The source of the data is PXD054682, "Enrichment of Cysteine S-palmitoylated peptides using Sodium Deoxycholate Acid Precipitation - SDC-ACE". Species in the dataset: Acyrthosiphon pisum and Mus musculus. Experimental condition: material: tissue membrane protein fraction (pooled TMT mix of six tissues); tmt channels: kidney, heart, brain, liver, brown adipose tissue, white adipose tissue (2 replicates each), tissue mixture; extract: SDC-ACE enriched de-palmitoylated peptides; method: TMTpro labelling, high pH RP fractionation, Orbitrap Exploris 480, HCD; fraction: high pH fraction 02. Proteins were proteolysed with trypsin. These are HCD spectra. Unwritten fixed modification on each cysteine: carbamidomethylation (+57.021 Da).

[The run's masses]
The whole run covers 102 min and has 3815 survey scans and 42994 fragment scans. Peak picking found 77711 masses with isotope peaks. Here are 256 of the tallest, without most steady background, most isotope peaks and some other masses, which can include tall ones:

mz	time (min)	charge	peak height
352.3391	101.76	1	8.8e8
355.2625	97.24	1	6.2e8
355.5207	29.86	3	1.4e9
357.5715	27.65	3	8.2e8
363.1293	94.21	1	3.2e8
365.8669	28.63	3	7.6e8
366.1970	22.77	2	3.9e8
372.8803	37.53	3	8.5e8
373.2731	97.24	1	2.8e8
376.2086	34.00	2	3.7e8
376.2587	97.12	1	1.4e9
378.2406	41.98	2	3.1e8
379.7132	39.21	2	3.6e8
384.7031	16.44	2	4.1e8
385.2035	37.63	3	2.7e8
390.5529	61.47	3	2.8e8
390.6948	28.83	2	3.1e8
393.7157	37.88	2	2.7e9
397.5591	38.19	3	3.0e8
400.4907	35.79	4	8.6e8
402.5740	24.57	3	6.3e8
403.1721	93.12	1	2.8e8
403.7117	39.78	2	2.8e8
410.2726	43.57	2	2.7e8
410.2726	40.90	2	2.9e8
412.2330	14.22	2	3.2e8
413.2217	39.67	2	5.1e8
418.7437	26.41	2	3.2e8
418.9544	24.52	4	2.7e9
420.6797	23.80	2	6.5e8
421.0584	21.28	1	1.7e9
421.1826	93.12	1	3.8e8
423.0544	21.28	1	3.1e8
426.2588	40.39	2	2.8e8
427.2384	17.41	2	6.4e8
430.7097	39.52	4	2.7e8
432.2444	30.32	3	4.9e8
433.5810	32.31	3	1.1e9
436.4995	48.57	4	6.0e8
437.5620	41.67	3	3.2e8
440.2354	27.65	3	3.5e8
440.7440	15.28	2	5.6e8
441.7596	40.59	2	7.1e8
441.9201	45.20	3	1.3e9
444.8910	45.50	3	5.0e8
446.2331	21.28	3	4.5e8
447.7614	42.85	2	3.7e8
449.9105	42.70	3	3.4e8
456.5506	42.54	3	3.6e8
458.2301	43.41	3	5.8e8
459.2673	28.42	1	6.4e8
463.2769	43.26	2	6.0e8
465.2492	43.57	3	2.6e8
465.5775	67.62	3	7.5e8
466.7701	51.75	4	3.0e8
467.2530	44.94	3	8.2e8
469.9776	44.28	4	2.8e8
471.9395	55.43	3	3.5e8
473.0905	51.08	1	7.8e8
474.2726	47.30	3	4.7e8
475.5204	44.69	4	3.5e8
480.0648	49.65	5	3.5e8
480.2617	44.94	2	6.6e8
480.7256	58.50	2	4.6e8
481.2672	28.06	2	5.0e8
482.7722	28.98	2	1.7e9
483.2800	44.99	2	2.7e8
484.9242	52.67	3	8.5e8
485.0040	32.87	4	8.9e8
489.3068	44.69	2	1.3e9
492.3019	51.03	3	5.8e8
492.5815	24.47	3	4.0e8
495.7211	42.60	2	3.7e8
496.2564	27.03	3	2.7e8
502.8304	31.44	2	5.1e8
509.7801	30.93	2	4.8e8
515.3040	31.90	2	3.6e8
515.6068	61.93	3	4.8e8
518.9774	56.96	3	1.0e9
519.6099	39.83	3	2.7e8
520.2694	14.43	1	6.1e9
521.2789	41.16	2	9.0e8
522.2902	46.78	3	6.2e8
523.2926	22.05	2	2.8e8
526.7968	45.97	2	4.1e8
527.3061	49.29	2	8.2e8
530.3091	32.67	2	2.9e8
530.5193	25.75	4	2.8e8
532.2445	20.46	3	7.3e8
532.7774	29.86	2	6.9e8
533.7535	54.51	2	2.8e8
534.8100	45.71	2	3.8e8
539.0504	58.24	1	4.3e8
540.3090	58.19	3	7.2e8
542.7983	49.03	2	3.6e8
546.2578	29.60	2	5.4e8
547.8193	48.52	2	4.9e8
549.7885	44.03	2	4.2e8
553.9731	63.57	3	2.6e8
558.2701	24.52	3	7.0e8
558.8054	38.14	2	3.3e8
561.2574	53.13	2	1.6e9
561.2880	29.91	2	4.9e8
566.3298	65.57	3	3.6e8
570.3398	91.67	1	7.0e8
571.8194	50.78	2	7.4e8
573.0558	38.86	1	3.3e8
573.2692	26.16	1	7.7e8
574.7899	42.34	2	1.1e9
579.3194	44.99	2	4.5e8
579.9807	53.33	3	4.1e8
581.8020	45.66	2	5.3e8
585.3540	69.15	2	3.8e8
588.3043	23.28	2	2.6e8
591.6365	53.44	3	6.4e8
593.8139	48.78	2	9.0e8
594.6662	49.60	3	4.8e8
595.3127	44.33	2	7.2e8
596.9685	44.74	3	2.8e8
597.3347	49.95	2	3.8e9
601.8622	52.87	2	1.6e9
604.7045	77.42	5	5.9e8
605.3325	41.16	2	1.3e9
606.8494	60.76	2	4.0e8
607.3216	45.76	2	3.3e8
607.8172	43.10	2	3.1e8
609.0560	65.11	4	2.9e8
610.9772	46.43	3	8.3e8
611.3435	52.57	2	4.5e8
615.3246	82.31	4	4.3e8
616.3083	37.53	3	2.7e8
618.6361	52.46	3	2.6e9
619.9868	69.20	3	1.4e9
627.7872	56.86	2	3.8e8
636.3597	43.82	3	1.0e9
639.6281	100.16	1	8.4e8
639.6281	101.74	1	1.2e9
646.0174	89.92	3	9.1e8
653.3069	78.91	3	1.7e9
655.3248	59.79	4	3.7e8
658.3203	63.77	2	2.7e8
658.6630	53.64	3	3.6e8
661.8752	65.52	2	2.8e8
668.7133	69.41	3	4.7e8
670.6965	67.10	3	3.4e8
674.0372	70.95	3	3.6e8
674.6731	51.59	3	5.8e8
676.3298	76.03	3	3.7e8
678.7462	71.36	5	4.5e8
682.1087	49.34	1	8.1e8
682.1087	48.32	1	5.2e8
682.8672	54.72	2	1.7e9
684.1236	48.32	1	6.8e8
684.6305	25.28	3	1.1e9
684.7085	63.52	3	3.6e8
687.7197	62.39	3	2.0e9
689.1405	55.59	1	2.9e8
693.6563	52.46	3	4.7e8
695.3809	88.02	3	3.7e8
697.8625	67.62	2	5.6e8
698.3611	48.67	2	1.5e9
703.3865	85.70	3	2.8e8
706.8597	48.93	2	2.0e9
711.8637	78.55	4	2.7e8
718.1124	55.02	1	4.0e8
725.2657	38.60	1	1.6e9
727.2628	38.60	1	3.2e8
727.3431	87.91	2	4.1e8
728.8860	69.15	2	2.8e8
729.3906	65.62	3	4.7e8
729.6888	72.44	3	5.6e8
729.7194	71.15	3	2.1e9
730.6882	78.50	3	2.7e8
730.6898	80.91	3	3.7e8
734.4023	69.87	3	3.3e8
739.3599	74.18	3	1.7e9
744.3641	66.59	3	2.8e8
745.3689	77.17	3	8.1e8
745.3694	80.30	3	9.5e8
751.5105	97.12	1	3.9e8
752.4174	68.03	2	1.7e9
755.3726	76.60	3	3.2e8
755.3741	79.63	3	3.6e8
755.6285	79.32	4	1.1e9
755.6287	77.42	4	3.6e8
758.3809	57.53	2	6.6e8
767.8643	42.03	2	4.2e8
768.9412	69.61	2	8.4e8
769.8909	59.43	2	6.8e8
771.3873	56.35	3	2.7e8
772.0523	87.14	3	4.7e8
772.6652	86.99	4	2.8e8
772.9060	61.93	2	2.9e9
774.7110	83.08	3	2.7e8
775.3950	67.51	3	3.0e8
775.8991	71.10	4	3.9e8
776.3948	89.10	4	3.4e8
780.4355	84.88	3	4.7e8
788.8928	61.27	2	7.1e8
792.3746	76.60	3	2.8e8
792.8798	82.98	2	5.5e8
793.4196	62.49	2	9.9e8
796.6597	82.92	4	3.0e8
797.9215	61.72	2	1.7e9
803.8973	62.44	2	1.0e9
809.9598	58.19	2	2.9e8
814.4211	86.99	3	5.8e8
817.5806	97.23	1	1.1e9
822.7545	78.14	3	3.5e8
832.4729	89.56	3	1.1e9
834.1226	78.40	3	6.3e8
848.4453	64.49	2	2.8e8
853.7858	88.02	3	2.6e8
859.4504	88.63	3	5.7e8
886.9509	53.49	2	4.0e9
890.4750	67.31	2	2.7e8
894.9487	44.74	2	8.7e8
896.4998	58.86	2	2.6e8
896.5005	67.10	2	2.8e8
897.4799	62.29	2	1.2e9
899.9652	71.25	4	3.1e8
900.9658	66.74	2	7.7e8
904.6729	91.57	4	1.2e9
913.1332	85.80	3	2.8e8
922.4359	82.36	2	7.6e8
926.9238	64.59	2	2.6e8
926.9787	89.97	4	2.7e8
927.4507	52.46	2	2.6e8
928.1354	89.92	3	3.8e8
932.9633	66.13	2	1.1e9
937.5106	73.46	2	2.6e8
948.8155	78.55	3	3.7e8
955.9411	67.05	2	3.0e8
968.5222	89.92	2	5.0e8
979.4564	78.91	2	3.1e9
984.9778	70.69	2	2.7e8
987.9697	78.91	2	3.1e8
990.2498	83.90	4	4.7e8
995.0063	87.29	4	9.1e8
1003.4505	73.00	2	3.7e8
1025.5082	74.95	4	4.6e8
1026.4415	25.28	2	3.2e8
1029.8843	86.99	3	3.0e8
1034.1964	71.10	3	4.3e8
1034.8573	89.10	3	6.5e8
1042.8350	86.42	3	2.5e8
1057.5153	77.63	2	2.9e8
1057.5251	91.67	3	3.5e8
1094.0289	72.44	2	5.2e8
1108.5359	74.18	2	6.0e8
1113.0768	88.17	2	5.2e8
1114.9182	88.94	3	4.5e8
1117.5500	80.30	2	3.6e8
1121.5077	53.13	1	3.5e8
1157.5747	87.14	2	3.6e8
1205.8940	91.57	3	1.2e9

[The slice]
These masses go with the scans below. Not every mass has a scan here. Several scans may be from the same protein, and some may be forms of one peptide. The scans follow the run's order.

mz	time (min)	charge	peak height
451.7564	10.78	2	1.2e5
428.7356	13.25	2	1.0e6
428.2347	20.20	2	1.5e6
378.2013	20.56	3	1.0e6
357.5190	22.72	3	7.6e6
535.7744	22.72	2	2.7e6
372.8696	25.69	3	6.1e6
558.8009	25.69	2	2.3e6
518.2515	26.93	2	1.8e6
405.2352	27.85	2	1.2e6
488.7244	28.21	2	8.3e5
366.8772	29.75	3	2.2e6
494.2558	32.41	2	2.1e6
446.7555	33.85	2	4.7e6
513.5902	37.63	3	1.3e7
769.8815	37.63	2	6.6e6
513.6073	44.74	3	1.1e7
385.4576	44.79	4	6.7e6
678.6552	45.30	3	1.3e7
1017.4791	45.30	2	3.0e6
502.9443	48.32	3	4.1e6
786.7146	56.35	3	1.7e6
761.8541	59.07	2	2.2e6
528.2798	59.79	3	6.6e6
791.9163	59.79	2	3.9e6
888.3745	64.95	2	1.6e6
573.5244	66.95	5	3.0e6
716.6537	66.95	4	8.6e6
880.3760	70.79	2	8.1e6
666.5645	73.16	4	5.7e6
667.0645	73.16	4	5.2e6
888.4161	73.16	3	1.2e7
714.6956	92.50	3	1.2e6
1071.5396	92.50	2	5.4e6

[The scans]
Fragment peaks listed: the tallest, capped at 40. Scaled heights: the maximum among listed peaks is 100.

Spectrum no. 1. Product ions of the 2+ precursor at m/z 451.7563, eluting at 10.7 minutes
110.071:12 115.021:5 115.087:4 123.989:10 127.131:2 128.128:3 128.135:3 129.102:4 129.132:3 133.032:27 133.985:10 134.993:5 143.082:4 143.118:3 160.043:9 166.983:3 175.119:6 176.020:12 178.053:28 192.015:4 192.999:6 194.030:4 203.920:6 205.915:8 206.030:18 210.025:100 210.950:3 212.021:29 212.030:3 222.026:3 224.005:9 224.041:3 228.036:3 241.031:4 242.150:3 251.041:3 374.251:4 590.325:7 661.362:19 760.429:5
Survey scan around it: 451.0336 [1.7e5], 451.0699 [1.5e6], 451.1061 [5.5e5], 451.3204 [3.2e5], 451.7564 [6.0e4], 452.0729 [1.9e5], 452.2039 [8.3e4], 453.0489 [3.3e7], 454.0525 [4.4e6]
Explained peaks:
175.119: y1
374.251: y3
590.325: y5
661.362: y6
760.429: y7
143.082: b2
242.150: b3
115.087: a2
Peptide matches:
1. AAVATDAKR, very likely, 90%
Protein: Glutathione hydrolase 1 proenzyme (Ggt1, Q60928)

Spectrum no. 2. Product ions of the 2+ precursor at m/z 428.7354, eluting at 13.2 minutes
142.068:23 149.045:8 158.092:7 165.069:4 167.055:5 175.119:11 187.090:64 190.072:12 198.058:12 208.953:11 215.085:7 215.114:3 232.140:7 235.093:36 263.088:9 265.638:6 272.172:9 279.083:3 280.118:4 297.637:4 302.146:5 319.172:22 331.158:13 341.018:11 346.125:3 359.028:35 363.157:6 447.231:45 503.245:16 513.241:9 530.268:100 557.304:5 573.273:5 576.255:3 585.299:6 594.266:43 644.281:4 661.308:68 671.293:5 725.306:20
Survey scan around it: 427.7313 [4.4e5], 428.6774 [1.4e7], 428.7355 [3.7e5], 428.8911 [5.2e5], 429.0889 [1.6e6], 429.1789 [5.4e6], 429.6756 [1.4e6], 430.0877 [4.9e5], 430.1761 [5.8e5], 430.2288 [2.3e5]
Explained peaks:
175.119: y1
272.172: y2
585.299: b5
158.092: y1-NH3
557.304: a5
Peptide matches:
1. RAVEEPR, likely, 80%
2. another sequence or form, long shot, 20%
Protein: Glutathione hydrolase 1 proenzyme (Ggt1, Q60928), if the peptide is right

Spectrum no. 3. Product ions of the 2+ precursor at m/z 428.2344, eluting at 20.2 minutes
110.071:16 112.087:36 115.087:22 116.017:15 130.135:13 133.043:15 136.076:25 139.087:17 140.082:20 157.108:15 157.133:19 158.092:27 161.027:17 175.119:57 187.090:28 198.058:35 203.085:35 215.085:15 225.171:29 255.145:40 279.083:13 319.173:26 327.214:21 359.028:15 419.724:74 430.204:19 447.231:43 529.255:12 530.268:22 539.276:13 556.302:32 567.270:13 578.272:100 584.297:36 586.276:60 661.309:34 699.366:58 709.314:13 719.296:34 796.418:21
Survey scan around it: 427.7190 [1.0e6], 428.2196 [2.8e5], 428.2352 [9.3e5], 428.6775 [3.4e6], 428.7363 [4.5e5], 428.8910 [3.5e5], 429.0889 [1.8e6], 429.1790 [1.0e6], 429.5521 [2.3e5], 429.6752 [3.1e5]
Explained peaks:
175.119: y1
529.255: y4
586.276: y5
699.366: y6
327.214: b3
584.297: b5
157.108: y1-H2O
158.092: y1-NH3
255.145: y2-NH3
567.270: b5-NH3
556.302: a5
419.724: p-NH3²⁺
112.087: imm(R-NH3)
133.043: imm(C(cam))
Peptide matches:
1. RLGPCPR, near certain, 99%
Protein: WD repeat-containing protein 81 (Wdr81, Q5ND34)

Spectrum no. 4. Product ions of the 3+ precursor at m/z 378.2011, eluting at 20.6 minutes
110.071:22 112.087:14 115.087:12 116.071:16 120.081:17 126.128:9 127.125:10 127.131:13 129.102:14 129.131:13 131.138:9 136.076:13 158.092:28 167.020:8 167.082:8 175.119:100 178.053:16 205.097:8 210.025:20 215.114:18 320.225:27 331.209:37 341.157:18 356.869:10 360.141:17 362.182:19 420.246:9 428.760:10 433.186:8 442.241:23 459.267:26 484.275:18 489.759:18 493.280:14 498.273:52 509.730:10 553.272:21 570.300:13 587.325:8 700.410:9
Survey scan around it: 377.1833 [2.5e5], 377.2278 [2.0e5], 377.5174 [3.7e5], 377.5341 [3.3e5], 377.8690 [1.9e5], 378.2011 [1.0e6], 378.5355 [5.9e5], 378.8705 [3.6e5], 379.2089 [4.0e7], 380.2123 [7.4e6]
Explained peaks:
175.119: y1
331.209: y3
459.267: y4
587.325: y5
700.410: y6
428.760: y7²⁺
493.280: y8²⁺
433.186: b3
158.092: y1-NH3
442.241: y4-NH3
570.300: y5-NH3
420.246: y7-NH3²⁺
484.275: y8-H2O²⁺
356.869: p-CH4SO³⁺
112.087: imm(R-NH3)
Peptide matches:
1. M(ox)ERLQQGVR, near certain, 99%
Protein: Excitatory amino acid transporter 1 (Slc1a3, P56564)

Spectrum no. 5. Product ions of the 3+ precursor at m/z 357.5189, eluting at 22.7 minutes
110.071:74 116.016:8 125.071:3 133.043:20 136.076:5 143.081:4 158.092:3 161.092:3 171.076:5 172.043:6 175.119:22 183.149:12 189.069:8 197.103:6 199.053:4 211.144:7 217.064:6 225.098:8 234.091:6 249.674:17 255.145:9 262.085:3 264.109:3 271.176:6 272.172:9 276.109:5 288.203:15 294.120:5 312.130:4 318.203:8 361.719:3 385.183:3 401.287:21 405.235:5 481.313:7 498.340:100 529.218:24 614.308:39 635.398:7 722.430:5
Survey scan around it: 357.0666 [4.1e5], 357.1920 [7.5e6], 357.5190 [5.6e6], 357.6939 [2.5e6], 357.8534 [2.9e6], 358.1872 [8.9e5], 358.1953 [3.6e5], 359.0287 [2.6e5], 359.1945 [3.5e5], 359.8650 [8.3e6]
Explained peaks:
175.119: y1
288.203: y2
401.287: y3
498.340: y4
249.674: y4²⁺
635.398: y5
318.203: y5²⁺
722.430: y6
361.719: y6²⁺
405.235: y7²⁺
262.085: b2
158.092: y1-NH3
271.176: y2-NH3
481.313: y4-NH3
133.043: a1
234.091: a2
183.149: internal PI-CO
197.103: internal SH-CO
211.144: internal PI
225.098: internal SH
294.120: internal SSH-H2O
312.130: internal SSH
110.071: imm(H)
Peptide matches:
1. CTSSHPIIR, near certain, 99%
Protein: Coiled-coil-helix-coiled-coil-helix domain-containing protein 5 (Chchd5, Q9CQP3)

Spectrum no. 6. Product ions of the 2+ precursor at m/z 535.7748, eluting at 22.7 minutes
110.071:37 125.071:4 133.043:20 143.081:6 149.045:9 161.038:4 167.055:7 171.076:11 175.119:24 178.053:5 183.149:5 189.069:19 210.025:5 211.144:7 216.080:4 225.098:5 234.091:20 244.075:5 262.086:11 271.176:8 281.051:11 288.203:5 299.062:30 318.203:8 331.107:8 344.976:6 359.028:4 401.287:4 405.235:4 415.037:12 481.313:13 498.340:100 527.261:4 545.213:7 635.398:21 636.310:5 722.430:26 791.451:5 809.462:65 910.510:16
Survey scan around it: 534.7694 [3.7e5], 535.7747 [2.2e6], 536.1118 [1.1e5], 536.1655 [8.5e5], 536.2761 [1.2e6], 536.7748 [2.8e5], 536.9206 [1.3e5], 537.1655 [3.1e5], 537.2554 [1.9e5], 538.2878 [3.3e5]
The same neutral mass as scan 5, at another charge and at about the same time. The peaks in common include scan 5's y1, y2, y3, y4, y5, y5²⁺, y6 and y7²⁺.
Explained peaks:
175.119: y1
288.203: y2
401.287: y3
498.340: y4
635.398: y5
318.203: y5²⁺
722.430: y6
809.462: y7
405.235: y7²⁺
910.510: y8
262.086: b2
271.176: y2-NH3
481.313: y4-NH3
791.451: y7-H2O
244.075: b2-H2O
331.107: b3-H2O
133.043: a1
234.091: a2
527.261: p-NH3²⁺
183.149: internal PI-CO
211.144: internal PI
225.098: internal SH
110.071: imm(H)
Peptide matches:
1. CTSSHPIIR, near certain, 99%
Protein: Coiled-coil-helix-coiled-coil-helix domain-containing protein 5 (Chchd5, Q9CQP3)

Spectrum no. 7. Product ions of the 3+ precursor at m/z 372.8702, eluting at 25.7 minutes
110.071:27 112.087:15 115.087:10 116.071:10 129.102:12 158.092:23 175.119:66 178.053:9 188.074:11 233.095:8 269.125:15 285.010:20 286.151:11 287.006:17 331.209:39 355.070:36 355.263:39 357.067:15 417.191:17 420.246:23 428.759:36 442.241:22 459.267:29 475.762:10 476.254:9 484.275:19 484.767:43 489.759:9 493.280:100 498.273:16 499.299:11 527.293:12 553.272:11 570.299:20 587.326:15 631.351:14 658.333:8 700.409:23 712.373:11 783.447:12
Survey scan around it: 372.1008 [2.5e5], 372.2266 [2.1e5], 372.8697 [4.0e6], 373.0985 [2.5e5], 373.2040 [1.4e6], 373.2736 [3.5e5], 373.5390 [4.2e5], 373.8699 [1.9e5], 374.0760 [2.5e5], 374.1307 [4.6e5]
Against scan 4, this peptide measures about 15.99 Da lighter. The peaks in common include that scan's y1, y3, y4, y5, y6, y7²⁺ and y8²⁺. Moved by the same mass: scan 4's b3 to 417.191.
Explained peaks:
175.119: y1
331.209: y3
459.267: y4
587.326: y5
700.409: y6
428.759: y7²⁺
493.280: y8²⁺
417.191: b3
658.333: b5
158.092: y1-NH3
442.241: y4-NH3
570.299: y5-NH3
420.246: y7-NH3²⁺
484.275: y8-H2O²⁺
484.767: y8-NH3²⁺
233.095: a2
286.151: internal ER
527.293: internal ERLQ
112.087: imm(R-NH3)
Peptide matches:
1. MERLQQGVR, near certain, 99%
Protein: Excitatory amino acid transporter 1 (Slc1a3, P56564)

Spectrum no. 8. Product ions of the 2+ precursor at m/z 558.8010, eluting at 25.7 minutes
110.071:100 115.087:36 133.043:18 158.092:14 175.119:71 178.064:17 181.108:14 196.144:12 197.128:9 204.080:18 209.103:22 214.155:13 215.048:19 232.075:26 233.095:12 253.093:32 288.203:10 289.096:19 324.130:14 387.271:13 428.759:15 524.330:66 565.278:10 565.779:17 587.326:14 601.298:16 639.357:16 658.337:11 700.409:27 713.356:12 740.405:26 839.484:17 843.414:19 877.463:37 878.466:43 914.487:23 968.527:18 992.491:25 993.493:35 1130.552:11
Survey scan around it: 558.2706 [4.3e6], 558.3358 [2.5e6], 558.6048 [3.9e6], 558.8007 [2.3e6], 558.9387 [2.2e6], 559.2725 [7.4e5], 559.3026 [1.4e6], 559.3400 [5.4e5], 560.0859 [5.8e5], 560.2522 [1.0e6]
Same neutral mass as scan 7, in a different charge state and at about the same time. The peaks in common include scan 7's b5, y1, y5, y6 and y7²⁺.
Explained peaks:
175.119: y1
587.326: y5
700.409: y6
428.759: y7²⁺
658.337: b5
843.414: b7
158.092: y1-NH3
839.484: y7-NH3
968.527: y8-NH3
233.095: a2
Peptide matches:
1. MERLQQGVR, near certain, 99%
Protein: Excitatory amino acid transporter 1 (Slc1a3, P56564)
Likely co-fragmented peptide: ACQIAHDHTDHVIR (3+), giving b2 232.075, y2 288.203, y3 387.271, y4 524.330, y5 639.357, y6 740.405, y7 877.463, y8 992.491

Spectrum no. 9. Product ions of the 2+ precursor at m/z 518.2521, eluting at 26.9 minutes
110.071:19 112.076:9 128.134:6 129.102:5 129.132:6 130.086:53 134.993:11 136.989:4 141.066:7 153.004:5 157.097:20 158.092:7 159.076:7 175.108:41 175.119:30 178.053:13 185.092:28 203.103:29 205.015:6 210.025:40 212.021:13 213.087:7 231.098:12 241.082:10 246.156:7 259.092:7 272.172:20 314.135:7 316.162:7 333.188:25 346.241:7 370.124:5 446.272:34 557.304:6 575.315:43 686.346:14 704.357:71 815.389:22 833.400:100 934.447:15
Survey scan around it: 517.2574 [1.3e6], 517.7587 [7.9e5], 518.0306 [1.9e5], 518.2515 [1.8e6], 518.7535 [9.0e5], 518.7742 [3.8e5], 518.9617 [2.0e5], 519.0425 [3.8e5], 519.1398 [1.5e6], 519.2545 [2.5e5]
Explained peaks:
175.119: y1
246.156: y2
333.188: y3
446.272: y4
575.315: y5
704.357: y6
833.400: y7
934.447: y8
203.103: b2
158.092: y1-NH3
316.162: y3-NH3
557.304: y5-H2O
686.346: y6-H2O
815.389: y7-H2O
185.092: b2-H2O
314.135: b3-H2O
175.108: a2
141.066: internal SA-H2O
159.076: internal SA
213.087: internal TE-H2O
231.098: internal TE
241.082: internal EE-H2O
259.092: internal EE
Peptide matches:
1. TTEEELSAR, near certain, 99%
Protein: Bridge-like lipid transfer protein family member 2 (Bltp2, Q5SYL3)

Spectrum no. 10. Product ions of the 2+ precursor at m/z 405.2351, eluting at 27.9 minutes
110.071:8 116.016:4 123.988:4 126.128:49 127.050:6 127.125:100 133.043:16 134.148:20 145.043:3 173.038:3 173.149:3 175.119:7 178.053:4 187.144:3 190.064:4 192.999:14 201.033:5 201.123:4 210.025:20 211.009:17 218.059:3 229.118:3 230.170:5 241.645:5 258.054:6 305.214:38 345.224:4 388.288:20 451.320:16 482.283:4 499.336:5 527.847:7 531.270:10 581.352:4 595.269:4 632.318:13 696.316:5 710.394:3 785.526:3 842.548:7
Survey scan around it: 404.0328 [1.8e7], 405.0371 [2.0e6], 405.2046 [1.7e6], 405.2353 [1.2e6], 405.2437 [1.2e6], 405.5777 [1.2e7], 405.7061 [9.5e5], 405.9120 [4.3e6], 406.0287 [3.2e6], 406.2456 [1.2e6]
Explained peaks:
175.119: y1
345.224: y3
482.283: y4
241.645: y4²⁺
581.352: y5
710.394: y6
229.118: b2
201.123: a2
110.071: imm(H)
Peptide matches:
1. VEVHGLR, very likely, 85%
2. another sequence or form, long shot, 15%
Protein: WD repeat-containing protein 81 (Wdr81, Q5ND34)

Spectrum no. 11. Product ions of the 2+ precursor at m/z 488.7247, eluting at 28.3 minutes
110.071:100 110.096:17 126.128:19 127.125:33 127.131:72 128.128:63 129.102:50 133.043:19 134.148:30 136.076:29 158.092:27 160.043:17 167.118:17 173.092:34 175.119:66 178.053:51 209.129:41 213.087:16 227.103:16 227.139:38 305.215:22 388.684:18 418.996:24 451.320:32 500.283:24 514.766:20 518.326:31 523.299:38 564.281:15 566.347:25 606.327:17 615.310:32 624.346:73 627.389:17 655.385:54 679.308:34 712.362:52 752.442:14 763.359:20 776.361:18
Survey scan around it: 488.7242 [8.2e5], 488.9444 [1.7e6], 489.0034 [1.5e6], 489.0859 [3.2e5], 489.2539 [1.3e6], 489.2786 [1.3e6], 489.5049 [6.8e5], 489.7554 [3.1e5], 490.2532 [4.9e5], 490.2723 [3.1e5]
Explained peaks:
175.119: y1
564.281: y4
679.308: y5
776.361: y6
388.684: y6²⁺
158.092: y1-NH3
500.283: y4-CH4SO
615.310: y5-CH4SO
712.362: y6-CH4SO
173.092: a2
Peptide matches:
1. AEPDIM(ox)ER, near certain, 99%
Protein: Peroxisomal sarcosine oxidase (Pipox, Q9D826)

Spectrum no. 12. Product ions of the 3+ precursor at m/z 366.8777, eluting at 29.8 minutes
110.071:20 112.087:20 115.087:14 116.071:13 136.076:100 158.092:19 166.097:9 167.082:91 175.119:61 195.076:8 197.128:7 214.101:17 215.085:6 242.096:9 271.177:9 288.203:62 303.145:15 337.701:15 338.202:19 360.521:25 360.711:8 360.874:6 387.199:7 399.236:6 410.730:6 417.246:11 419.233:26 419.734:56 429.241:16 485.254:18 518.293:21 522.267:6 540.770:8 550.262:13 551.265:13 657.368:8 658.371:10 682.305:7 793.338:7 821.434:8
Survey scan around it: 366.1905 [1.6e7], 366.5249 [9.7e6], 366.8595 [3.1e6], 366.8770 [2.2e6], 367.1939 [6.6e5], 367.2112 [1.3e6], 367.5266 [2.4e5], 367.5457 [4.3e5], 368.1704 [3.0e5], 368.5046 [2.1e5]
Explained peaks:
175.119: y1
288.203: y2
360.711: y5²⁺
429.241: y6²⁺
158.092: y1-NH3
271.177: y2-NH3
518.293: b4-NH3
360.874: p-H2O³⁺
110.071: imm(H)
112.087: imm(R-NH3)
Peptide matches:
1. QLHREFLR, near certain, 98%
Protein: Betaine--homocysteine S-methyltransferase 1 (Bhmt, O35490)

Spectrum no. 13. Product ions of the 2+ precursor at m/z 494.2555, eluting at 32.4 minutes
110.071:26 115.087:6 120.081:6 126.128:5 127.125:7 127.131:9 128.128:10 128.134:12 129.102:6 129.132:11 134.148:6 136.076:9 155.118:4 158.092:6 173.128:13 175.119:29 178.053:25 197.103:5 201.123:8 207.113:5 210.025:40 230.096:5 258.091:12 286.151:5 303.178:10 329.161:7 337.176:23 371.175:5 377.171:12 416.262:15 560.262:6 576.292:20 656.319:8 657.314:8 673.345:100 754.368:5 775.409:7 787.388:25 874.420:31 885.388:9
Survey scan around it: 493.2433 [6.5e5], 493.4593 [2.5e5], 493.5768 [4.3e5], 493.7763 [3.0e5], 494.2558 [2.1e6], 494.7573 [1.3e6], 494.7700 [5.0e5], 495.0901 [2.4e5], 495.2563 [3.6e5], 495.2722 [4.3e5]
Explained peaks:
175.119: y1
303.178: y2
416.262: y3
576.292: y4
673.345: y5
337.176: y5²⁺
787.388: y6
874.420: y7
201.123: b2
158.092: y1-NH3
286.151: y2-NH3
656.319: y5-NH3
173.128: a2
230.096: internal PC-CO
258.091: internal PC
371.175: internal PCI
Peptide matches:
1. LSNPCIQR, near certain, 99%
Protein: Pleckstrin homology domain-containing family A member 1 (Plekha1, Q8BUL6)

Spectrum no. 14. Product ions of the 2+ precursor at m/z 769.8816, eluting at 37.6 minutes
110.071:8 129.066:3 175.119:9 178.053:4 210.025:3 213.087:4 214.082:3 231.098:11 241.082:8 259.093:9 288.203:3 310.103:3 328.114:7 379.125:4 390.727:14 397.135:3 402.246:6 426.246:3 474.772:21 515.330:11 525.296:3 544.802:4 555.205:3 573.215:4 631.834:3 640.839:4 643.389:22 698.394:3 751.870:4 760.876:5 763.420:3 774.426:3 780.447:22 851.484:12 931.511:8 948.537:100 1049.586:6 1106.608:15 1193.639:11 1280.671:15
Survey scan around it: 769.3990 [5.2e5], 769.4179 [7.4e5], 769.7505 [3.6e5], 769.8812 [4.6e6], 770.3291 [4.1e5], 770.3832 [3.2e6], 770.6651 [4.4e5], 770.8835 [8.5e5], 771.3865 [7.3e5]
Explained peaks:
175.119: y1
288.203: y2
402.246: y3
515.330: y4
643.389: y5
780.447: y6
851.484: y7
426.246: y7²⁺
948.537: y8
474.772: y8²⁺
1049.586: y9
525.296: y9²⁺
1106.608: y10
1193.639: y11
1280.671: y12
640.839: y12²⁺
259.093: b2
763.420: y6-NH3
931.511: y8-NH3
544.802: y10-H2O²⁺
631.834: y12-H2O²⁺
241.082: b2-H2O
328.114: b3-H2O
573.215: b6-H2O
231.098: a2
760.876: p-H2O²⁺
110.071: imm(H)
Peptide matches:
1. EESSGTPAHQLNLR, near certain, 99%
Protein: Fermitin family homolog 2 (Fermt2, Q8CIB5)

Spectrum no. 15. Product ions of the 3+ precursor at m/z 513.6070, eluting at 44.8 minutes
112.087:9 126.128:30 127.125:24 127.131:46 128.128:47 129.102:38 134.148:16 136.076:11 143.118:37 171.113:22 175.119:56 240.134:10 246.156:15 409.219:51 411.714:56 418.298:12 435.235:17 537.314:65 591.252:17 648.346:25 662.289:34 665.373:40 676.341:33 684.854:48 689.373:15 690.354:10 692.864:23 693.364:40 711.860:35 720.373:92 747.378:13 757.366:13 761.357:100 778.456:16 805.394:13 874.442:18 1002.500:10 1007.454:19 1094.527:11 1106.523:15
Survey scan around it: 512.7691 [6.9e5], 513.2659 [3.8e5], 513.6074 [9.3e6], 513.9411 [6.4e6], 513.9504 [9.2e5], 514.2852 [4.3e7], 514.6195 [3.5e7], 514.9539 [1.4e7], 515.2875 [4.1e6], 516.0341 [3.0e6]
Explained peaks:
175.119: y1
246.156: y2
409.219: y3
537.314: y4
665.373: y5
778.456: y6
684.854: y10²⁺
720.373: y11²⁺
171.113: b2
761.357: b6
874.442: b7
1002.500: b8
648.346: y5-NH3
1094.527: y8-NH3
676.341: y10-NH3²⁺
711.860: y11-NH3²⁺
143.118: a2
591.252: internal TRW(diox)D
112.087: imm(R-NH3)
136.076: imm(Y)
Peptide matches:
1. VATRW(diox)DIQKYAR, very likely, 85%
2. another sequence or form, long shot, 15%
Protein: Betaine--homocysteine S-methyltransferase 1 (Bhmt, O35490) (or a close relative)

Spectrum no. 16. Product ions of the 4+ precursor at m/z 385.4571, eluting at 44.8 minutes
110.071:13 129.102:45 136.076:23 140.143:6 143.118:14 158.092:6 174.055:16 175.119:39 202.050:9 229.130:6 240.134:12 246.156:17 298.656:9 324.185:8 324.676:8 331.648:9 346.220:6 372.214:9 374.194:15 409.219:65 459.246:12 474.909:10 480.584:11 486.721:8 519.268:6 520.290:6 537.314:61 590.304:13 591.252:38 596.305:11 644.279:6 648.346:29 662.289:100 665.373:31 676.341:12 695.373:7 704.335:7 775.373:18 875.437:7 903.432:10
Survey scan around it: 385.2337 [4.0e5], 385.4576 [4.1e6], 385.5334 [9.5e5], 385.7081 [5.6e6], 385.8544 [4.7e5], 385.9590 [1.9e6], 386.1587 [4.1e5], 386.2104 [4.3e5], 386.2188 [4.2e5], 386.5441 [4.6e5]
The same neutral mass as scan 15, in a different charge state and at about the same time. Recurring here: scan 15's y1, y2, y3, y4 and y5.
Explained peaks:
175.119: y1
246.156: y2
409.219: y3
537.314: y4
665.373: y5
480.584: y11³⁺
158.092: y1-NH3
229.130: y2-NH3
520.290: y4-NH3
648.346: y5-NH3
324.676: y5-NH3²⁺
676.341: y10-NH3²⁺
143.118: a2
591.252: internal TRW(diox)D
136.076: imm(Y)
Peptide matches:
1. VATRW(diox)DIQKYAR, likely, 80%
2. another sequence or form, long shot, 20%
Protein: Betaine--homocysteine S-methyltransferase 1 (Bhmt, O35490) (or a close relative), if the peptide is right

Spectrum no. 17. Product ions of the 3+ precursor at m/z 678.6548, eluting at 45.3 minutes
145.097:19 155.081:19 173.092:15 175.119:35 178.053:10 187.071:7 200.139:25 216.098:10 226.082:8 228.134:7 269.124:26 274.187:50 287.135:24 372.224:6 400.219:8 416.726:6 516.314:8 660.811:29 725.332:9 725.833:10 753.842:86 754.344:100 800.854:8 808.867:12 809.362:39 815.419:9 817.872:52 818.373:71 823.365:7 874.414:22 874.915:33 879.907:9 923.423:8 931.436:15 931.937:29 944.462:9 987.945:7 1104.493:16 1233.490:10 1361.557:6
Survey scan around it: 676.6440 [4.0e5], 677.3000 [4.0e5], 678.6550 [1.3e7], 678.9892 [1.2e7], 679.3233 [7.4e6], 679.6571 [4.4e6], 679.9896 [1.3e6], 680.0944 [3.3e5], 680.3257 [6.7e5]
Explained peaks:
175.119: y1
274.187: y2
516.314: y4
416.726: y6²⁺
660.811: y10²⁺
725.332: y11²⁺
753.842: y12²⁺
817.872: y13²⁺
874.414: y14²⁺
931.436: y15²⁺
173.092: b2
287.135: b3
400.219: b4
815.419: y6-NH3
944.462: y7-NH3
1104.493: y8-NH3
808.867: y13-H2O²⁺
809.362: y13-NH3²⁺
155.081: b2-H2O
269.124: b3-H2O
145.097: a2
372.224: a4
187.071: internal GE
200.139: internal NL-CO
216.098: internal TN
228.134: internal NL
725.833: y11²⁺+i
754.344: y12²⁺+i
818.373: y13²⁺+i
874.915: y14²⁺+i
931.937: y15²⁺+i
Peptide matches:
1. ATNLQGEAQCECRLEVR, near certain, 99%
Protein: Myosin-binding protein C, cardiac-type (Mybpc3, O70468)

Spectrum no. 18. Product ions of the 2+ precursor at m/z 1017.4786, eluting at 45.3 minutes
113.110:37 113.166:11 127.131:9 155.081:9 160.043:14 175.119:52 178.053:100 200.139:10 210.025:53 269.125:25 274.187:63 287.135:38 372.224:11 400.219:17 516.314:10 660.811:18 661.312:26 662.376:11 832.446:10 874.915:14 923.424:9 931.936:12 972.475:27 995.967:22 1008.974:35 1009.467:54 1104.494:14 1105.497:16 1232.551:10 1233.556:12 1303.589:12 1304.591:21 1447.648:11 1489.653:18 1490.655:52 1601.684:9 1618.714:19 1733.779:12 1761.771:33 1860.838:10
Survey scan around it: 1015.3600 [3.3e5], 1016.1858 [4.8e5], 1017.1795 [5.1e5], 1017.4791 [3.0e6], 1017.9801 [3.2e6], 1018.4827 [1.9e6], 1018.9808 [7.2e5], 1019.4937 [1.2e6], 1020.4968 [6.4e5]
The same neutral mass as scan 17, in a different charge state and at about the same time. The peaks in common include scan 17's b3, b4, y1, y2, y4 and y10²⁺.
Explained peaks:
175.119: y1
274.187: y2
516.314: y4
832.446: y6
660.811: y10²⁺
287.135: b3
400.219: b4
1104.494: y8-NH3
1232.551: y9-NH3
1303.589: y10-NH3
1489.653: y12-NH3
155.081: b2-H2O
269.125: b3-H2O
372.224: a4
1008.974: p-NH3²⁺
661.312: y10²⁺+i
1009.467: p-NH3²⁺+i
1105.497: y8-NH3+i
1233.556: y9-NH3+i
Peptide matches:
1. ATNLQGEAQCECRLEVR, very likely, 90%
Protein: Myosin-binding protein C, cardiac-type (Mybpc3, O70468)

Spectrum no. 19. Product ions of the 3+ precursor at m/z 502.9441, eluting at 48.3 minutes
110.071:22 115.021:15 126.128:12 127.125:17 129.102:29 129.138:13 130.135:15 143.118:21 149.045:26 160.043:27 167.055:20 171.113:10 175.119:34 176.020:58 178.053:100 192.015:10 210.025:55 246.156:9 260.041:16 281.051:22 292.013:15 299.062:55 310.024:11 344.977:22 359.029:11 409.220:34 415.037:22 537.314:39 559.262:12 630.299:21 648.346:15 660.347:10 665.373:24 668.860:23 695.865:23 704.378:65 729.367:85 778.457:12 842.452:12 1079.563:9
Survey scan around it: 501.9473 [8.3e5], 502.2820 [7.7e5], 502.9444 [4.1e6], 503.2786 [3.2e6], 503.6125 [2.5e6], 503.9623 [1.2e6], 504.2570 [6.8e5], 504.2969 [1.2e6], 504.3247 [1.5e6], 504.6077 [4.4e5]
Relative to scan 15, the neutral mass is about 31.99 Da lighter. The peaks in common include that scan's b2, y1, y2, y3, y4, y5 and y6. Moved by the same mass, divided by the ion's charge: that scan's b6 to 729.367, b7 to 842.452, y10²⁺ to 668.860, y11²⁺ to 704.378.
Explained peaks:
175.119: y1
246.156: y2
409.220: y3
537.314: y4
665.373: y5
778.457: y6
1079.563: y8
668.860: y10²⁺
704.378: y11²⁺
171.113: b2
729.367: b6
842.452: b7
648.346: y5-NH3
660.347: y10-NH3²⁺
695.865: y11-NH3²⁺
143.118: a2
559.262: internal TRWD
Peptide matches:
1. VATRWDIQKYAR, near certain, 99%
Protein: Betaine--homocysteine S-methyltransferase 1 (Bhmt, O35490) (or a close relative)

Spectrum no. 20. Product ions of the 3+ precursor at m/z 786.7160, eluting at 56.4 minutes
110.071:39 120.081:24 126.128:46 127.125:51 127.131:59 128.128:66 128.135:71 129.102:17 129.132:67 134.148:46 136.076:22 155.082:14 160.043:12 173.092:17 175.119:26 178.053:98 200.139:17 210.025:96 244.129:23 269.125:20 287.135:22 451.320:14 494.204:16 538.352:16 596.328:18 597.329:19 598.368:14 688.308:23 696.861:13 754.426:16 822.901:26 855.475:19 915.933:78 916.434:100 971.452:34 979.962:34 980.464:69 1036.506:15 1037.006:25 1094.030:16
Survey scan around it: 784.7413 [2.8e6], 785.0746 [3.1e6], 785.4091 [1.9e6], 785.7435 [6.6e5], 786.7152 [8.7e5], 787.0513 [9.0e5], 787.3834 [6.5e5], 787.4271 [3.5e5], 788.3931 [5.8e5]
Against scan 18, the neutral mass is about 324.18 Da heavier. The peaks in common include that scan's b3. Moved by the same mass, divided by the ion's charge: scan 18's y2 to 598.368 (y5 here), y10²⁺ to 822.901 (y13²⁺ here).
Explained peaks:
244.129: y2
598.368: y5
822.901: y13²⁺
915.933: y15²⁺
979.962: y16²⁺
1036.506: y17²⁺
173.092: b2
287.135: b3
971.452: y16-NH3²⁺
155.082: b2-H2O
269.125: b3-H2O
916.434: y15²⁺+i
980.464: y16²⁺+i
1037.006: y17²⁺+i
Peptide matches:
1. ATNLQGEAQCECRLEVRVPQ, very likely, 90%
Protein: Myosin-binding protein C, cardiac-type (Mybpc3, O70468)

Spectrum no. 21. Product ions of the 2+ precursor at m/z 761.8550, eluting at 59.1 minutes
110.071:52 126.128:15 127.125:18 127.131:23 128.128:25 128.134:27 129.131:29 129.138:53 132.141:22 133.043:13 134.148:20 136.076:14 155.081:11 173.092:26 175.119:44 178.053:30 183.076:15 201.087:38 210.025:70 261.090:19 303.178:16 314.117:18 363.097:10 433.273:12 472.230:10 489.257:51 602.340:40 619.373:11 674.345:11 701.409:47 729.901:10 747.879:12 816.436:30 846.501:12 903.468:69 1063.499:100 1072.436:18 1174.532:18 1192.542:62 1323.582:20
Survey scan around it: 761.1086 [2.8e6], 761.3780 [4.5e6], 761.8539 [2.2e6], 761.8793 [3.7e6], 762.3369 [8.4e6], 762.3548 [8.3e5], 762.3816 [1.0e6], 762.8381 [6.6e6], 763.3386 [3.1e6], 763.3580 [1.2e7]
Explained peaks:
175.119: y1
1072.436: b9
133.043: imm(C(cam))
136.076: imm(Y)
Peptide matches:
1. (pyro)-QGCRDLTEELYR, toss-up, 60%
2. another sequence or form, toss-up, 40%
Protein: E3 ubiquitin-protein ligase RNF213 (Rnf213, E9Q555), if the peptide is right

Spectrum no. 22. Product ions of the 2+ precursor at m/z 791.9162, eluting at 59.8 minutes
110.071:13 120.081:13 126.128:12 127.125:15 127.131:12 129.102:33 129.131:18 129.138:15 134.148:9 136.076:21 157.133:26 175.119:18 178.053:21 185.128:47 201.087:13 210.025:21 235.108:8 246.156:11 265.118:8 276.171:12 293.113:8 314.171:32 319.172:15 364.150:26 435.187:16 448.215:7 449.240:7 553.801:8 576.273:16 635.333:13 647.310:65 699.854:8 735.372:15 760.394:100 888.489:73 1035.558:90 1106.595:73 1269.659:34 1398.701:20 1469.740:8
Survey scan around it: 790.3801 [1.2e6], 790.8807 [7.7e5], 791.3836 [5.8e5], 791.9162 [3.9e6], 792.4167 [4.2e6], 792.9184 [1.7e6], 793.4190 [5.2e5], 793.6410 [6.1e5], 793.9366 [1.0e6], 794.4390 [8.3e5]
Explained peaks:
175.119: y1
319.172: y3
448.215: y4
576.273: y5
647.310: y6
760.394: y7
888.489: y8
1035.558: y9
1106.595: y10
553.801: y10²⁺
1269.659: y11
635.333: y11²⁺
1398.701: y12
699.854: y12²⁺
1469.740: y13
735.372: y13²⁺
185.128: b2
314.171: b3
157.133: a2
201.087: internal AE
235.108: internal YA
265.118: internal EY-CO
276.171: internal FK
293.113: internal EY
364.150: internal AEY
435.187: internal AEYA
120.081: imm(F)
136.076: imm(Y)
Peptide matches:
1. IAEYAFKLAQESGR, near certain, 99%
Protein: Isocitrate dehydrogenase [NAD] subunit gamma 1, mitochondrial (Idh3g, P70404)

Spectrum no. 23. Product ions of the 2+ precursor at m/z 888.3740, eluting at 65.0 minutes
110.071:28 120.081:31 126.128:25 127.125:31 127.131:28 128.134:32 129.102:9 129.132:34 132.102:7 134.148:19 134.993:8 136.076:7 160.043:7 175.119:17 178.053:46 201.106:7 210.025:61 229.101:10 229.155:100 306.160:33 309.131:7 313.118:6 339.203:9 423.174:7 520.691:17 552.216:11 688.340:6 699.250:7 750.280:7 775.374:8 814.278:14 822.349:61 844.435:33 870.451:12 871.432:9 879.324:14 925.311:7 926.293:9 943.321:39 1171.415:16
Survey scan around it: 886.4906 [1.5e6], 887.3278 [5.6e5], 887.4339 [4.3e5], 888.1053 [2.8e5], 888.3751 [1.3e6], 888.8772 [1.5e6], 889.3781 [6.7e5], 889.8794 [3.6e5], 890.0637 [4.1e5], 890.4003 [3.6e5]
Explained peaks:
132.102: y1
229.155: y2
309.131: b3
423.174: b4
552.216: b5
699.250: b6
814.278: b7
943.321: b8
520.691: b9²⁺
1171.415: b10
339.203: y3-H2O
822.349: y14-H2O²⁺
750.280: b7-CH4SO
879.324: b8-CH4SO
925.311: b8-H2O
926.293: b8-NH3
201.106: internal PM-CO
229.101: internal PM
110.071: imm(H)
120.081: imm(F)
Peptide matches:
1. NGHNEM(ox)DEPMFTQPL, near certain, 99%
Protein: 2-oxoglutarate dehydrogenase complex component E1 (Ogdh, Q60597)

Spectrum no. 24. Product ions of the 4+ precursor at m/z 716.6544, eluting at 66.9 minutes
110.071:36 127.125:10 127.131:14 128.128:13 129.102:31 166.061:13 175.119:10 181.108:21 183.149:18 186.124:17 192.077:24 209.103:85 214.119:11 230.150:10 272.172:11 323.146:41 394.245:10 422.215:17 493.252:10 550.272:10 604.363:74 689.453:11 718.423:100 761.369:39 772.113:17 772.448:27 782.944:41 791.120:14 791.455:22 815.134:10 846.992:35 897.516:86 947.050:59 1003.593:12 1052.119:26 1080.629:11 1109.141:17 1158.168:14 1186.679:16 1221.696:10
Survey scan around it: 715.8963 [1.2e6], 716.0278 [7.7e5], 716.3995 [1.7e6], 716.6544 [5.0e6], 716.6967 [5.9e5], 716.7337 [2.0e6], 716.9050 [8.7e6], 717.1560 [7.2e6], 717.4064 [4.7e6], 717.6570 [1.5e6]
Explained peaks:
175.119: y1
272.172: y2
718.423: y12²⁺
782.944: y13²⁺
846.992: y14²⁺
897.516: y15²⁺
947.050: y16²⁺
1003.593: y17²⁺
1052.119: y18²⁺
1080.629: y19²⁺
1109.141: y20²⁺
772.113: y21³⁺
791.120: y22³⁺
1221.696: y23²⁺
209.103: b2
323.146: b3
422.215: b4
493.252: b5
550.272: b6
761.369: b9
181.108: a2
186.124: internal NV-CO
214.119: internal NV
230.150: internal TK
110.071: imm(H)
772.448: y21³⁺+i
791.455: y22³⁺+i
Peptide matches:
1. AHNVAGPGGPIVTKEPVTVQEILQRPR, near certain, 99%
Protein: Myosin-binding protein C, cardiac-type (Mybpc3, O70468)

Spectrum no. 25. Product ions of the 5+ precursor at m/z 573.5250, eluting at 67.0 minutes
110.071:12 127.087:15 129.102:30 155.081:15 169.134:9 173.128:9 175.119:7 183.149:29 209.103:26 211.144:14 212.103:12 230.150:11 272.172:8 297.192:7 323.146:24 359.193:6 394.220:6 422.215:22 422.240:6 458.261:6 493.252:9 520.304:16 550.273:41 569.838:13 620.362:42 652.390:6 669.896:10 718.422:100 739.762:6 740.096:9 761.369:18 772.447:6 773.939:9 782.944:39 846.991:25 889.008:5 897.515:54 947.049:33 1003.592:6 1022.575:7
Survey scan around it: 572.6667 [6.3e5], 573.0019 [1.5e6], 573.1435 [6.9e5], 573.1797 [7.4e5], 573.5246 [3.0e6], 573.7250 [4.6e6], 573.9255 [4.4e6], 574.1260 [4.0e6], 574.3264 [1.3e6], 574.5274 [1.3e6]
Same neutral mass as scan 24, in a different charge state and at about the same time. Recurring here: scan 24's y1, y2, y12²⁺, y13²⁺, y14²⁺, y15²⁺, y16²⁺ and y17²⁺.
Explained peaks:
175.119: y1
272.172: y2
520.304: y8²⁺
569.838: y9²⁺
620.362: y10²⁺
669.896: y11²⁺
718.422: y12²⁺
782.944: y13²⁺
846.991: y14²⁺
897.515: y15²⁺
947.049: y16²⁺
1003.592: y17²⁺
739.762: y20³⁺
209.103: b2
323.146: b3
422.215: b4
493.252: b5
550.273: b6
761.369: b9
652.390: y5-NH3
1022.575: y8-NH3
773.939: y13-H2O²⁺
889.008: y15-NH3²⁺
394.220: a4
127.087: internal GP-CO
155.081: internal GP
183.149: internal PI-CO
211.144: internal PI
212.103: internal GPG
230.150: internal TK
359.193: internal TKE
422.240: internal PGGPI
458.261: internal VTKE
110.071: imm(H)
740.096: y20³⁺+i
Peptide matches:
1. AHNVAGPGGPIVTKEPVTVQEILQRPR, near certain, 99%
Protein: Myosin-binding protein C, cardiac-type (Mybpc3, O70468)

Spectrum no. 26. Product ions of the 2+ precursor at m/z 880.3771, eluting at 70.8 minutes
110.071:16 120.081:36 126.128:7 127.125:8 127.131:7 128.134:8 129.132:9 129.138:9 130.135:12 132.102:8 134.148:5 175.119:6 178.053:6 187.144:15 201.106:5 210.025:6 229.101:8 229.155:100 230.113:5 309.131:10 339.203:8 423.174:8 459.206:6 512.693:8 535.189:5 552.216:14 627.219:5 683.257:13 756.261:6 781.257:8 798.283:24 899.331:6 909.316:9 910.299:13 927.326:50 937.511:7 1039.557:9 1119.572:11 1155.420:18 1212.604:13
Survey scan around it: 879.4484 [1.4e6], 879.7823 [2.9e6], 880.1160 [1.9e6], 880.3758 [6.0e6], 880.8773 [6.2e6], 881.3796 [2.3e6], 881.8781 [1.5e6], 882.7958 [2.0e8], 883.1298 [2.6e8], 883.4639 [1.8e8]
Relative to scan 23, the neutral mass is about 15.99 Da lighter. Recurring here: that scan's b3, b4, b5, y1 and y2. Moved by the same mass, divided by the ion's charge: scan 23's b6 to 683.257, b7 to 798.283, b8 to 927.326, b9²⁺ to 512.693, b10 to 1155.420.
Explained peaks:
132.102: y1
229.155: y2
309.131: b3
423.174: b4
552.216: b5
683.257: b6
798.283: b7
927.326: b8
512.693: b9²⁺
1155.420: b10
339.203: y3-H2O
535.189: b5-NH3
781.257: b7-NH3
909.316: b8-H2O
910.299: b8-NH3
899.331: a8
201.106: internal PM-CO
229.101: internal PM
230.113: internal TQ
110.071: imm(H)
120.081: imm(F)
Peptide matches:
1. NGHNEMDEPMFTQPL, near certain, 99%
Protein: 2-oxoglutarate dehydrogenase complex component E1 (Ogdh, Q60597)

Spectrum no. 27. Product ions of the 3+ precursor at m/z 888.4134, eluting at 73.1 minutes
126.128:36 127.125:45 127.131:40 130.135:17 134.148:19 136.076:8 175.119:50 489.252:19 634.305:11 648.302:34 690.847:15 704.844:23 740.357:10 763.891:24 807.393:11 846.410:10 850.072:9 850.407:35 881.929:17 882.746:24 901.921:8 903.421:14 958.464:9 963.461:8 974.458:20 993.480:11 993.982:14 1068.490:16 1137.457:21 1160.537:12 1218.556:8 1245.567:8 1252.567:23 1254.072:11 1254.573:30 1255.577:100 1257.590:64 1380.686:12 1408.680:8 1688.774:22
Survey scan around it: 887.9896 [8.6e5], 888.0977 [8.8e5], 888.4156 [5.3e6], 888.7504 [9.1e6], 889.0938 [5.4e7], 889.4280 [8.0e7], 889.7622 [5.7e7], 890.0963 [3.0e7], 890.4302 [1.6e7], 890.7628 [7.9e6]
Explained peaks:
175.119: y1
763.891: y14²⁺
993.480: y18²⁺
850.072: y22³⁺
1137.457: b9
1068.490: y9-NH3
882.746: p-NH3³⁺
136.076: imm(Y)
993.982: y18²⁺+i
Peptide matches:
1. DENYRALCDVGTAISCSRVFSSR, toss-up, 60%
2. another sequence or form, toss-up, 40%
Protein: Vitamin K epoxide reductase complex subunit 1 (Vkorc1, Q9CRC0), if the peptide is right

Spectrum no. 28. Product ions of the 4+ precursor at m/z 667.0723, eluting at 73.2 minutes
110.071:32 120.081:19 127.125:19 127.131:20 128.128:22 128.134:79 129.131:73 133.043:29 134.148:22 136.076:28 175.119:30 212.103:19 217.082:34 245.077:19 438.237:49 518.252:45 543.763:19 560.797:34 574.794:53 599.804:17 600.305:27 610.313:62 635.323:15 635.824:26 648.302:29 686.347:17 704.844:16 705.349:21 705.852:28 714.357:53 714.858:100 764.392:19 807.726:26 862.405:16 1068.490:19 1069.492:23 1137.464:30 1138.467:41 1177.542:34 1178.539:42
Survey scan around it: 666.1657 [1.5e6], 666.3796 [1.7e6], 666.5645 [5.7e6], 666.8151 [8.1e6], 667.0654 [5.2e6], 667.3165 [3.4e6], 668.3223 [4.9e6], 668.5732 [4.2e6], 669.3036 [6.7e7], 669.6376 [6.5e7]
Explained peaks:
175.119: y1
599.804: y10²⁺
635.323: y11²⁺
714.357: y13²⁺
245.077: b2
862.405: b7
1137.464: b9
1068.490: y9-NH3
705.349: y13-H2O²⁺
217.082: a2
120.081: imm(F)
133.043: imm(C(cam))
136.076: imm(Y)
600.305: y10²⁺+i
635.824: y11²⁺+i
705.852: y13-H2O²⁺+i
714.858: y13²⁺+i
1069.492: y9-NH3+i
1138.467: b9+i
Peptide matches:
1. DENYRALCDVGTAISCSRVFSSR isolated at M+2, very likely, 90%
Protein: Vitamin K epoxide reductase complex subunit 1 (Vkorc1, Q9CRC0)

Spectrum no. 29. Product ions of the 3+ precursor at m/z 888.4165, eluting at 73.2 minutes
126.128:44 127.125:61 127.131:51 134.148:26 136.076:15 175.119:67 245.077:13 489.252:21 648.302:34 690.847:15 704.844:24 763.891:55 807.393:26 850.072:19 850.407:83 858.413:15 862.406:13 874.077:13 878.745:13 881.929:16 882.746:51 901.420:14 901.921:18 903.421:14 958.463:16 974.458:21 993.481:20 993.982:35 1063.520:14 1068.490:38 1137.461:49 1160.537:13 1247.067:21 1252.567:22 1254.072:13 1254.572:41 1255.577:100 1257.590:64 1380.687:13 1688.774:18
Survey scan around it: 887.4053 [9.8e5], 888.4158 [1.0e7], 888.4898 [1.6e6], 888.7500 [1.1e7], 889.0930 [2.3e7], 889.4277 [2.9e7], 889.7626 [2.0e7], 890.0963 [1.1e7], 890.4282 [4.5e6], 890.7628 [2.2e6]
Explained peaks:
175.119: y1
763.891: y14²⁺
901.420: y16²⁺
993.481: y18²⁺
850.072: y22³⁺
245.077: b2
862.406: b7
1137.461: b9
1068.490: y9-NH3
882.746: p-NH3³⁺
136.076: imm(Y)
901.921: y16²⁺+i
993.982: y18²⁺+i
Peptide matches:
1. DENYRALCDVGTAISCSRVFSSR, toss-up, 60%
2. another sequence or form, toss-up, 40%
Protein: Vitamin K epoxide reductase complex subunit 1 (Vkorc1, Q9CRC0), if the peptide is right

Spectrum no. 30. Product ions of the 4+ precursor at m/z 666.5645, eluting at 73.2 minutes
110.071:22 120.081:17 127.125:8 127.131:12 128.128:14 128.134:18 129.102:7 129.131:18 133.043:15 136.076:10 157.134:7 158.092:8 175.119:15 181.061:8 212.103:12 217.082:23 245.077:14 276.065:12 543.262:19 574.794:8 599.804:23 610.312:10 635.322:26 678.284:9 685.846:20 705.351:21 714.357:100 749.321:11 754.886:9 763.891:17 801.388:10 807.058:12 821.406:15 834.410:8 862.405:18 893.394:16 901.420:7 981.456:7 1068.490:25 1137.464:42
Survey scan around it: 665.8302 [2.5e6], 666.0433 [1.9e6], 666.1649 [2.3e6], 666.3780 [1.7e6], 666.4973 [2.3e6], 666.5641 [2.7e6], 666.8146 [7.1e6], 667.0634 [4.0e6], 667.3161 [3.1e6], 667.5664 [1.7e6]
Explained peaks:
175.119: y1
543.262: y9²⁺
599.804: y10²⁺
635.322: y11²⁺
685.846: y12²⁺
714.357: y13²⁺
763.891: y14²⁺
821.406: y15²⁺
901.420: y16²⁺
807.058: y21³⁺
245.077: b2
678.284: b5
749.321: b6
862.405: b7
1137.464: b9
158.092: y1-NH3
981.456: y8-NH3
1068.490: y9-NH3
705.351: y13-H2O²⁺
754.886: y14-H2O²⁺
217.082: a2
834.410: a7
276.065: internal CD
120.081: imm(F)
133.043: imm(C(cam))
136.076: imm(Y)
Peptide matches:
1. DENYRALCDVGTAISCSRVFSSR, near certain, 99%
Protein: Vitamin K epoxide reductase complex subunit 1 (Vkorc1, Q9CRC0)

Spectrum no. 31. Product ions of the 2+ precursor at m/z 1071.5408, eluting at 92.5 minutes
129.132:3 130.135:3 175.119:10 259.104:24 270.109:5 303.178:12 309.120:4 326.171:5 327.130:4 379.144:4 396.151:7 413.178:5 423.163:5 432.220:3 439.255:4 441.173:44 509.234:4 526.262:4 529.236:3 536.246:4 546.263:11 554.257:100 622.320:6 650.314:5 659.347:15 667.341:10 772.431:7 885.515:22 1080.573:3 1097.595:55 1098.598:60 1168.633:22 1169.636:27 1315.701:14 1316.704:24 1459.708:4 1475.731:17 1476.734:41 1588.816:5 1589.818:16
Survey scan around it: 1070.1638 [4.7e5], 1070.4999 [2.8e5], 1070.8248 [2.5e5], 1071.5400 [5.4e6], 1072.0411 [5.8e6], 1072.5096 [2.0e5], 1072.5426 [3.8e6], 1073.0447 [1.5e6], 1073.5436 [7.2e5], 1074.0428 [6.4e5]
Explained peaks:
175.119: y1
303.178: y2
432.220: y3
546.263: y4
659.347: y5
772.431: y6
885.515: y7
1097.595: y9
1168.633: y10
1315.701: y11
1475.731: y12
1588.816: y13
270.109: b3
327.130: b4
441.173: b5
554.257: b6
667.341: b7
529.236: y4-NH3
1080.573: y9-NH3
309.120: b4-H2O
423.163: b5-H2O
536.246: b6-H2O
650.314: b7-NH3
413.178: a5
526.262: a6
259.104: internal SGN
326.171: internal PDL
379.144: internal CFA
439.255: internal PDLI
1098.598: y9+i
1169.636: y10+i
Peptide matches:
1. (pyro)-QASGNLLCFAPDLIINEQR, near certain, 99%
Protein: Glucocorticoid receptor (Nr3c1, P06537)

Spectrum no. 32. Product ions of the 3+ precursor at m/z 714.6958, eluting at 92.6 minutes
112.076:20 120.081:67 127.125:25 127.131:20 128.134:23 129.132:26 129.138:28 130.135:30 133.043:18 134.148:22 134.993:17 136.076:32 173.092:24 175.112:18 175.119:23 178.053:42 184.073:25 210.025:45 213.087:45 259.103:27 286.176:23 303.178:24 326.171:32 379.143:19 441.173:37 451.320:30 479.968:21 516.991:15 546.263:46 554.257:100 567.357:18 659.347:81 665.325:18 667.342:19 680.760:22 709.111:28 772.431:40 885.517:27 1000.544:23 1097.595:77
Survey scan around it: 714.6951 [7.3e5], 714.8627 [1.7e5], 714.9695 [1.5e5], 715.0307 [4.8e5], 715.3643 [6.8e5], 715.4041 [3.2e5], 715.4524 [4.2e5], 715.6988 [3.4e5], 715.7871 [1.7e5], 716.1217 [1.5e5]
The same neutral mass as scan 31, at another charge and at about the same time. Shared peaks include that scan's b7, y1, y2, y4, y5, y6, y7 and y9.
Explained peaks:
175.119: y1
303.178: y2
546.263: y4
659.347: y5
772.431: y6
885.517: y7
1000.544: y8
1097.595: y9
441.173: b5
554.257: b6
667.342: b7
213.087: internal PD
259.103: internal SGN
326.171: internal PDL
379.143: internal CFA
120.081: imm(F)
133.043: imm(C(cam))
Peptide matches:
1. (pyro)-QASGNLLCFAPDLIINEQR, near certain, 99%
Protein: Glucocorticoid receptor (Nr3c1, P06537)

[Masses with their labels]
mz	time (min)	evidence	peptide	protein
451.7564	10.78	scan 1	AAVATDAKR	Ggt1
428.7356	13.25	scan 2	RAVEEPR (uncertain)	Ggt1, if the peptide is right
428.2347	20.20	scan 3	RLGPCPR	Wdr81
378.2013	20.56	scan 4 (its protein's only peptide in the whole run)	M(ox)ERLQQGVR	Slc1a3 (rests on one peptide)
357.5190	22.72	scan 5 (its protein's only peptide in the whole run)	CTSSHPIIR	Chchd5 (rests on one peptide)
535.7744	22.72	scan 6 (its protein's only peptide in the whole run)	CTSSHPIIR	Chchd5 (rests on one peptide)
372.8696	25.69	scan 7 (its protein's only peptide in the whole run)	MERLQQGVR	Slc1a3 (rests on one peptide)
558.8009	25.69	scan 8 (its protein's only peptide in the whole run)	MERLQQGVR	Slc1a3 (rests on one peptide)
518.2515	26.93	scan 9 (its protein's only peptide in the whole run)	TTEEELSAR	Bltp2 (rests on one peptide)
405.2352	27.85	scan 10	VEVHGLR	Wdr81
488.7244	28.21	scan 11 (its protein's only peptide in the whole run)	AEPDIM(ox)ER	Pipox (rests on one peptide)
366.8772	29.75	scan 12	QLHREFLR	Bhmt
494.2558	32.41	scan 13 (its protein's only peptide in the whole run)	LSNPCIQR	Plekha1 (rests on one peptide)
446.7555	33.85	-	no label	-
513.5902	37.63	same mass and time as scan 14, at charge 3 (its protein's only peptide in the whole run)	EESSGTPAHQLNLR	Fermt2 (rests on one peptide)
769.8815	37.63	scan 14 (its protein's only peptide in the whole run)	EESSGTPAHQLNLR	Fermt2 (rests on one peptide)
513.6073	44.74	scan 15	VATRW(diox)DIQKYAR	Bhmt (or a close relative)
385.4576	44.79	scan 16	VATRW(diox)DIQKYAR (uncertain)	Bhmt (or a close relative), if the peptide is right
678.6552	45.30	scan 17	ATNLQGEAQCECRLEVR	Mybpc3
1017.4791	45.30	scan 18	ATNLQGEAQCECRLEVR	Mybpc3
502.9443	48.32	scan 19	VATRWDIQKYAR	Bhmt (or a close relative)
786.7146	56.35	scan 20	ATNLQGEAQCECRLEVRVPQ	Mybpc3
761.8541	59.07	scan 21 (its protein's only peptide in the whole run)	(pyro)-QGCRDLTEELYR (uncertain)	Rnf213, if the peptide is right (rests on one peptide)
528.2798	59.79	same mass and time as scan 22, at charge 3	IAEYAFKLAQESGR	Idh3g
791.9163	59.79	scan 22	IAEYAFKLAQESGR	Idh3g
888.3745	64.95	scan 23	NGHNEM(ox)DEPMFTQPL	Ogdh
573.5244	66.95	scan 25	AHNVAGPGGPIVTKEPVTVQEILQRPR	Mybpc3
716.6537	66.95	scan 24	AHNVAGPGGPIVTKEPVTVQEILQRPR	Mybpc3
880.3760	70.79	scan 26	NGHNEMDEPMFTQPL	Ogdh
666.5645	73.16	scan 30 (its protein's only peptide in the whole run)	DENYRALCDVGTAISCSRVFSSR	Vkorc1 (rests on one peptide)
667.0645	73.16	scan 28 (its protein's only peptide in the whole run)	DENYRALCDVGTAISCSRVFSSR isolated at M+2	Vkorc1 (rests on one peptide)
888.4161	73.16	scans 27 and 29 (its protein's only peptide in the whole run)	DENYRALCDVGTAISCSRVFSSR (uncertain)	Vkorc1, if the peptide is right (rests on one peptide)
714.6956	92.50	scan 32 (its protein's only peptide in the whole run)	(pyro)-QASGNLLCFAPDLIINEQR	Nr3c1 (rests on one peptide)
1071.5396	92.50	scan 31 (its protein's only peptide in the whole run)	(pyro)-QASGNLLCFAPDLIINEQR	Nr3c1 (rests on one peptide)

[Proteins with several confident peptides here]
- Scans 3 and 10: 2 peptides of WD repeat-containing protein 81 (Wdr81, Q5ND34). These scans cover residues 70-76 and 103-109 of its 1934 residues.
- Scans 12, 15 and 19: 2 peptides of Betaine--homocysteine S-methyltransferase 1 (Bhmt, O35490). These scans cover residues 58-65 and 275-286 of its 407 residues. 1 of the peptides could also come from a close relative. Scan 16 may belong here too.
- Scans 17, 18, 20, 24 and 25: 3 peptides of Myosin-binding protein C, cardiac-type (Mybpc3, O70468). These scans cover residues 942-968 and 1251-1270 of its 1270 residues.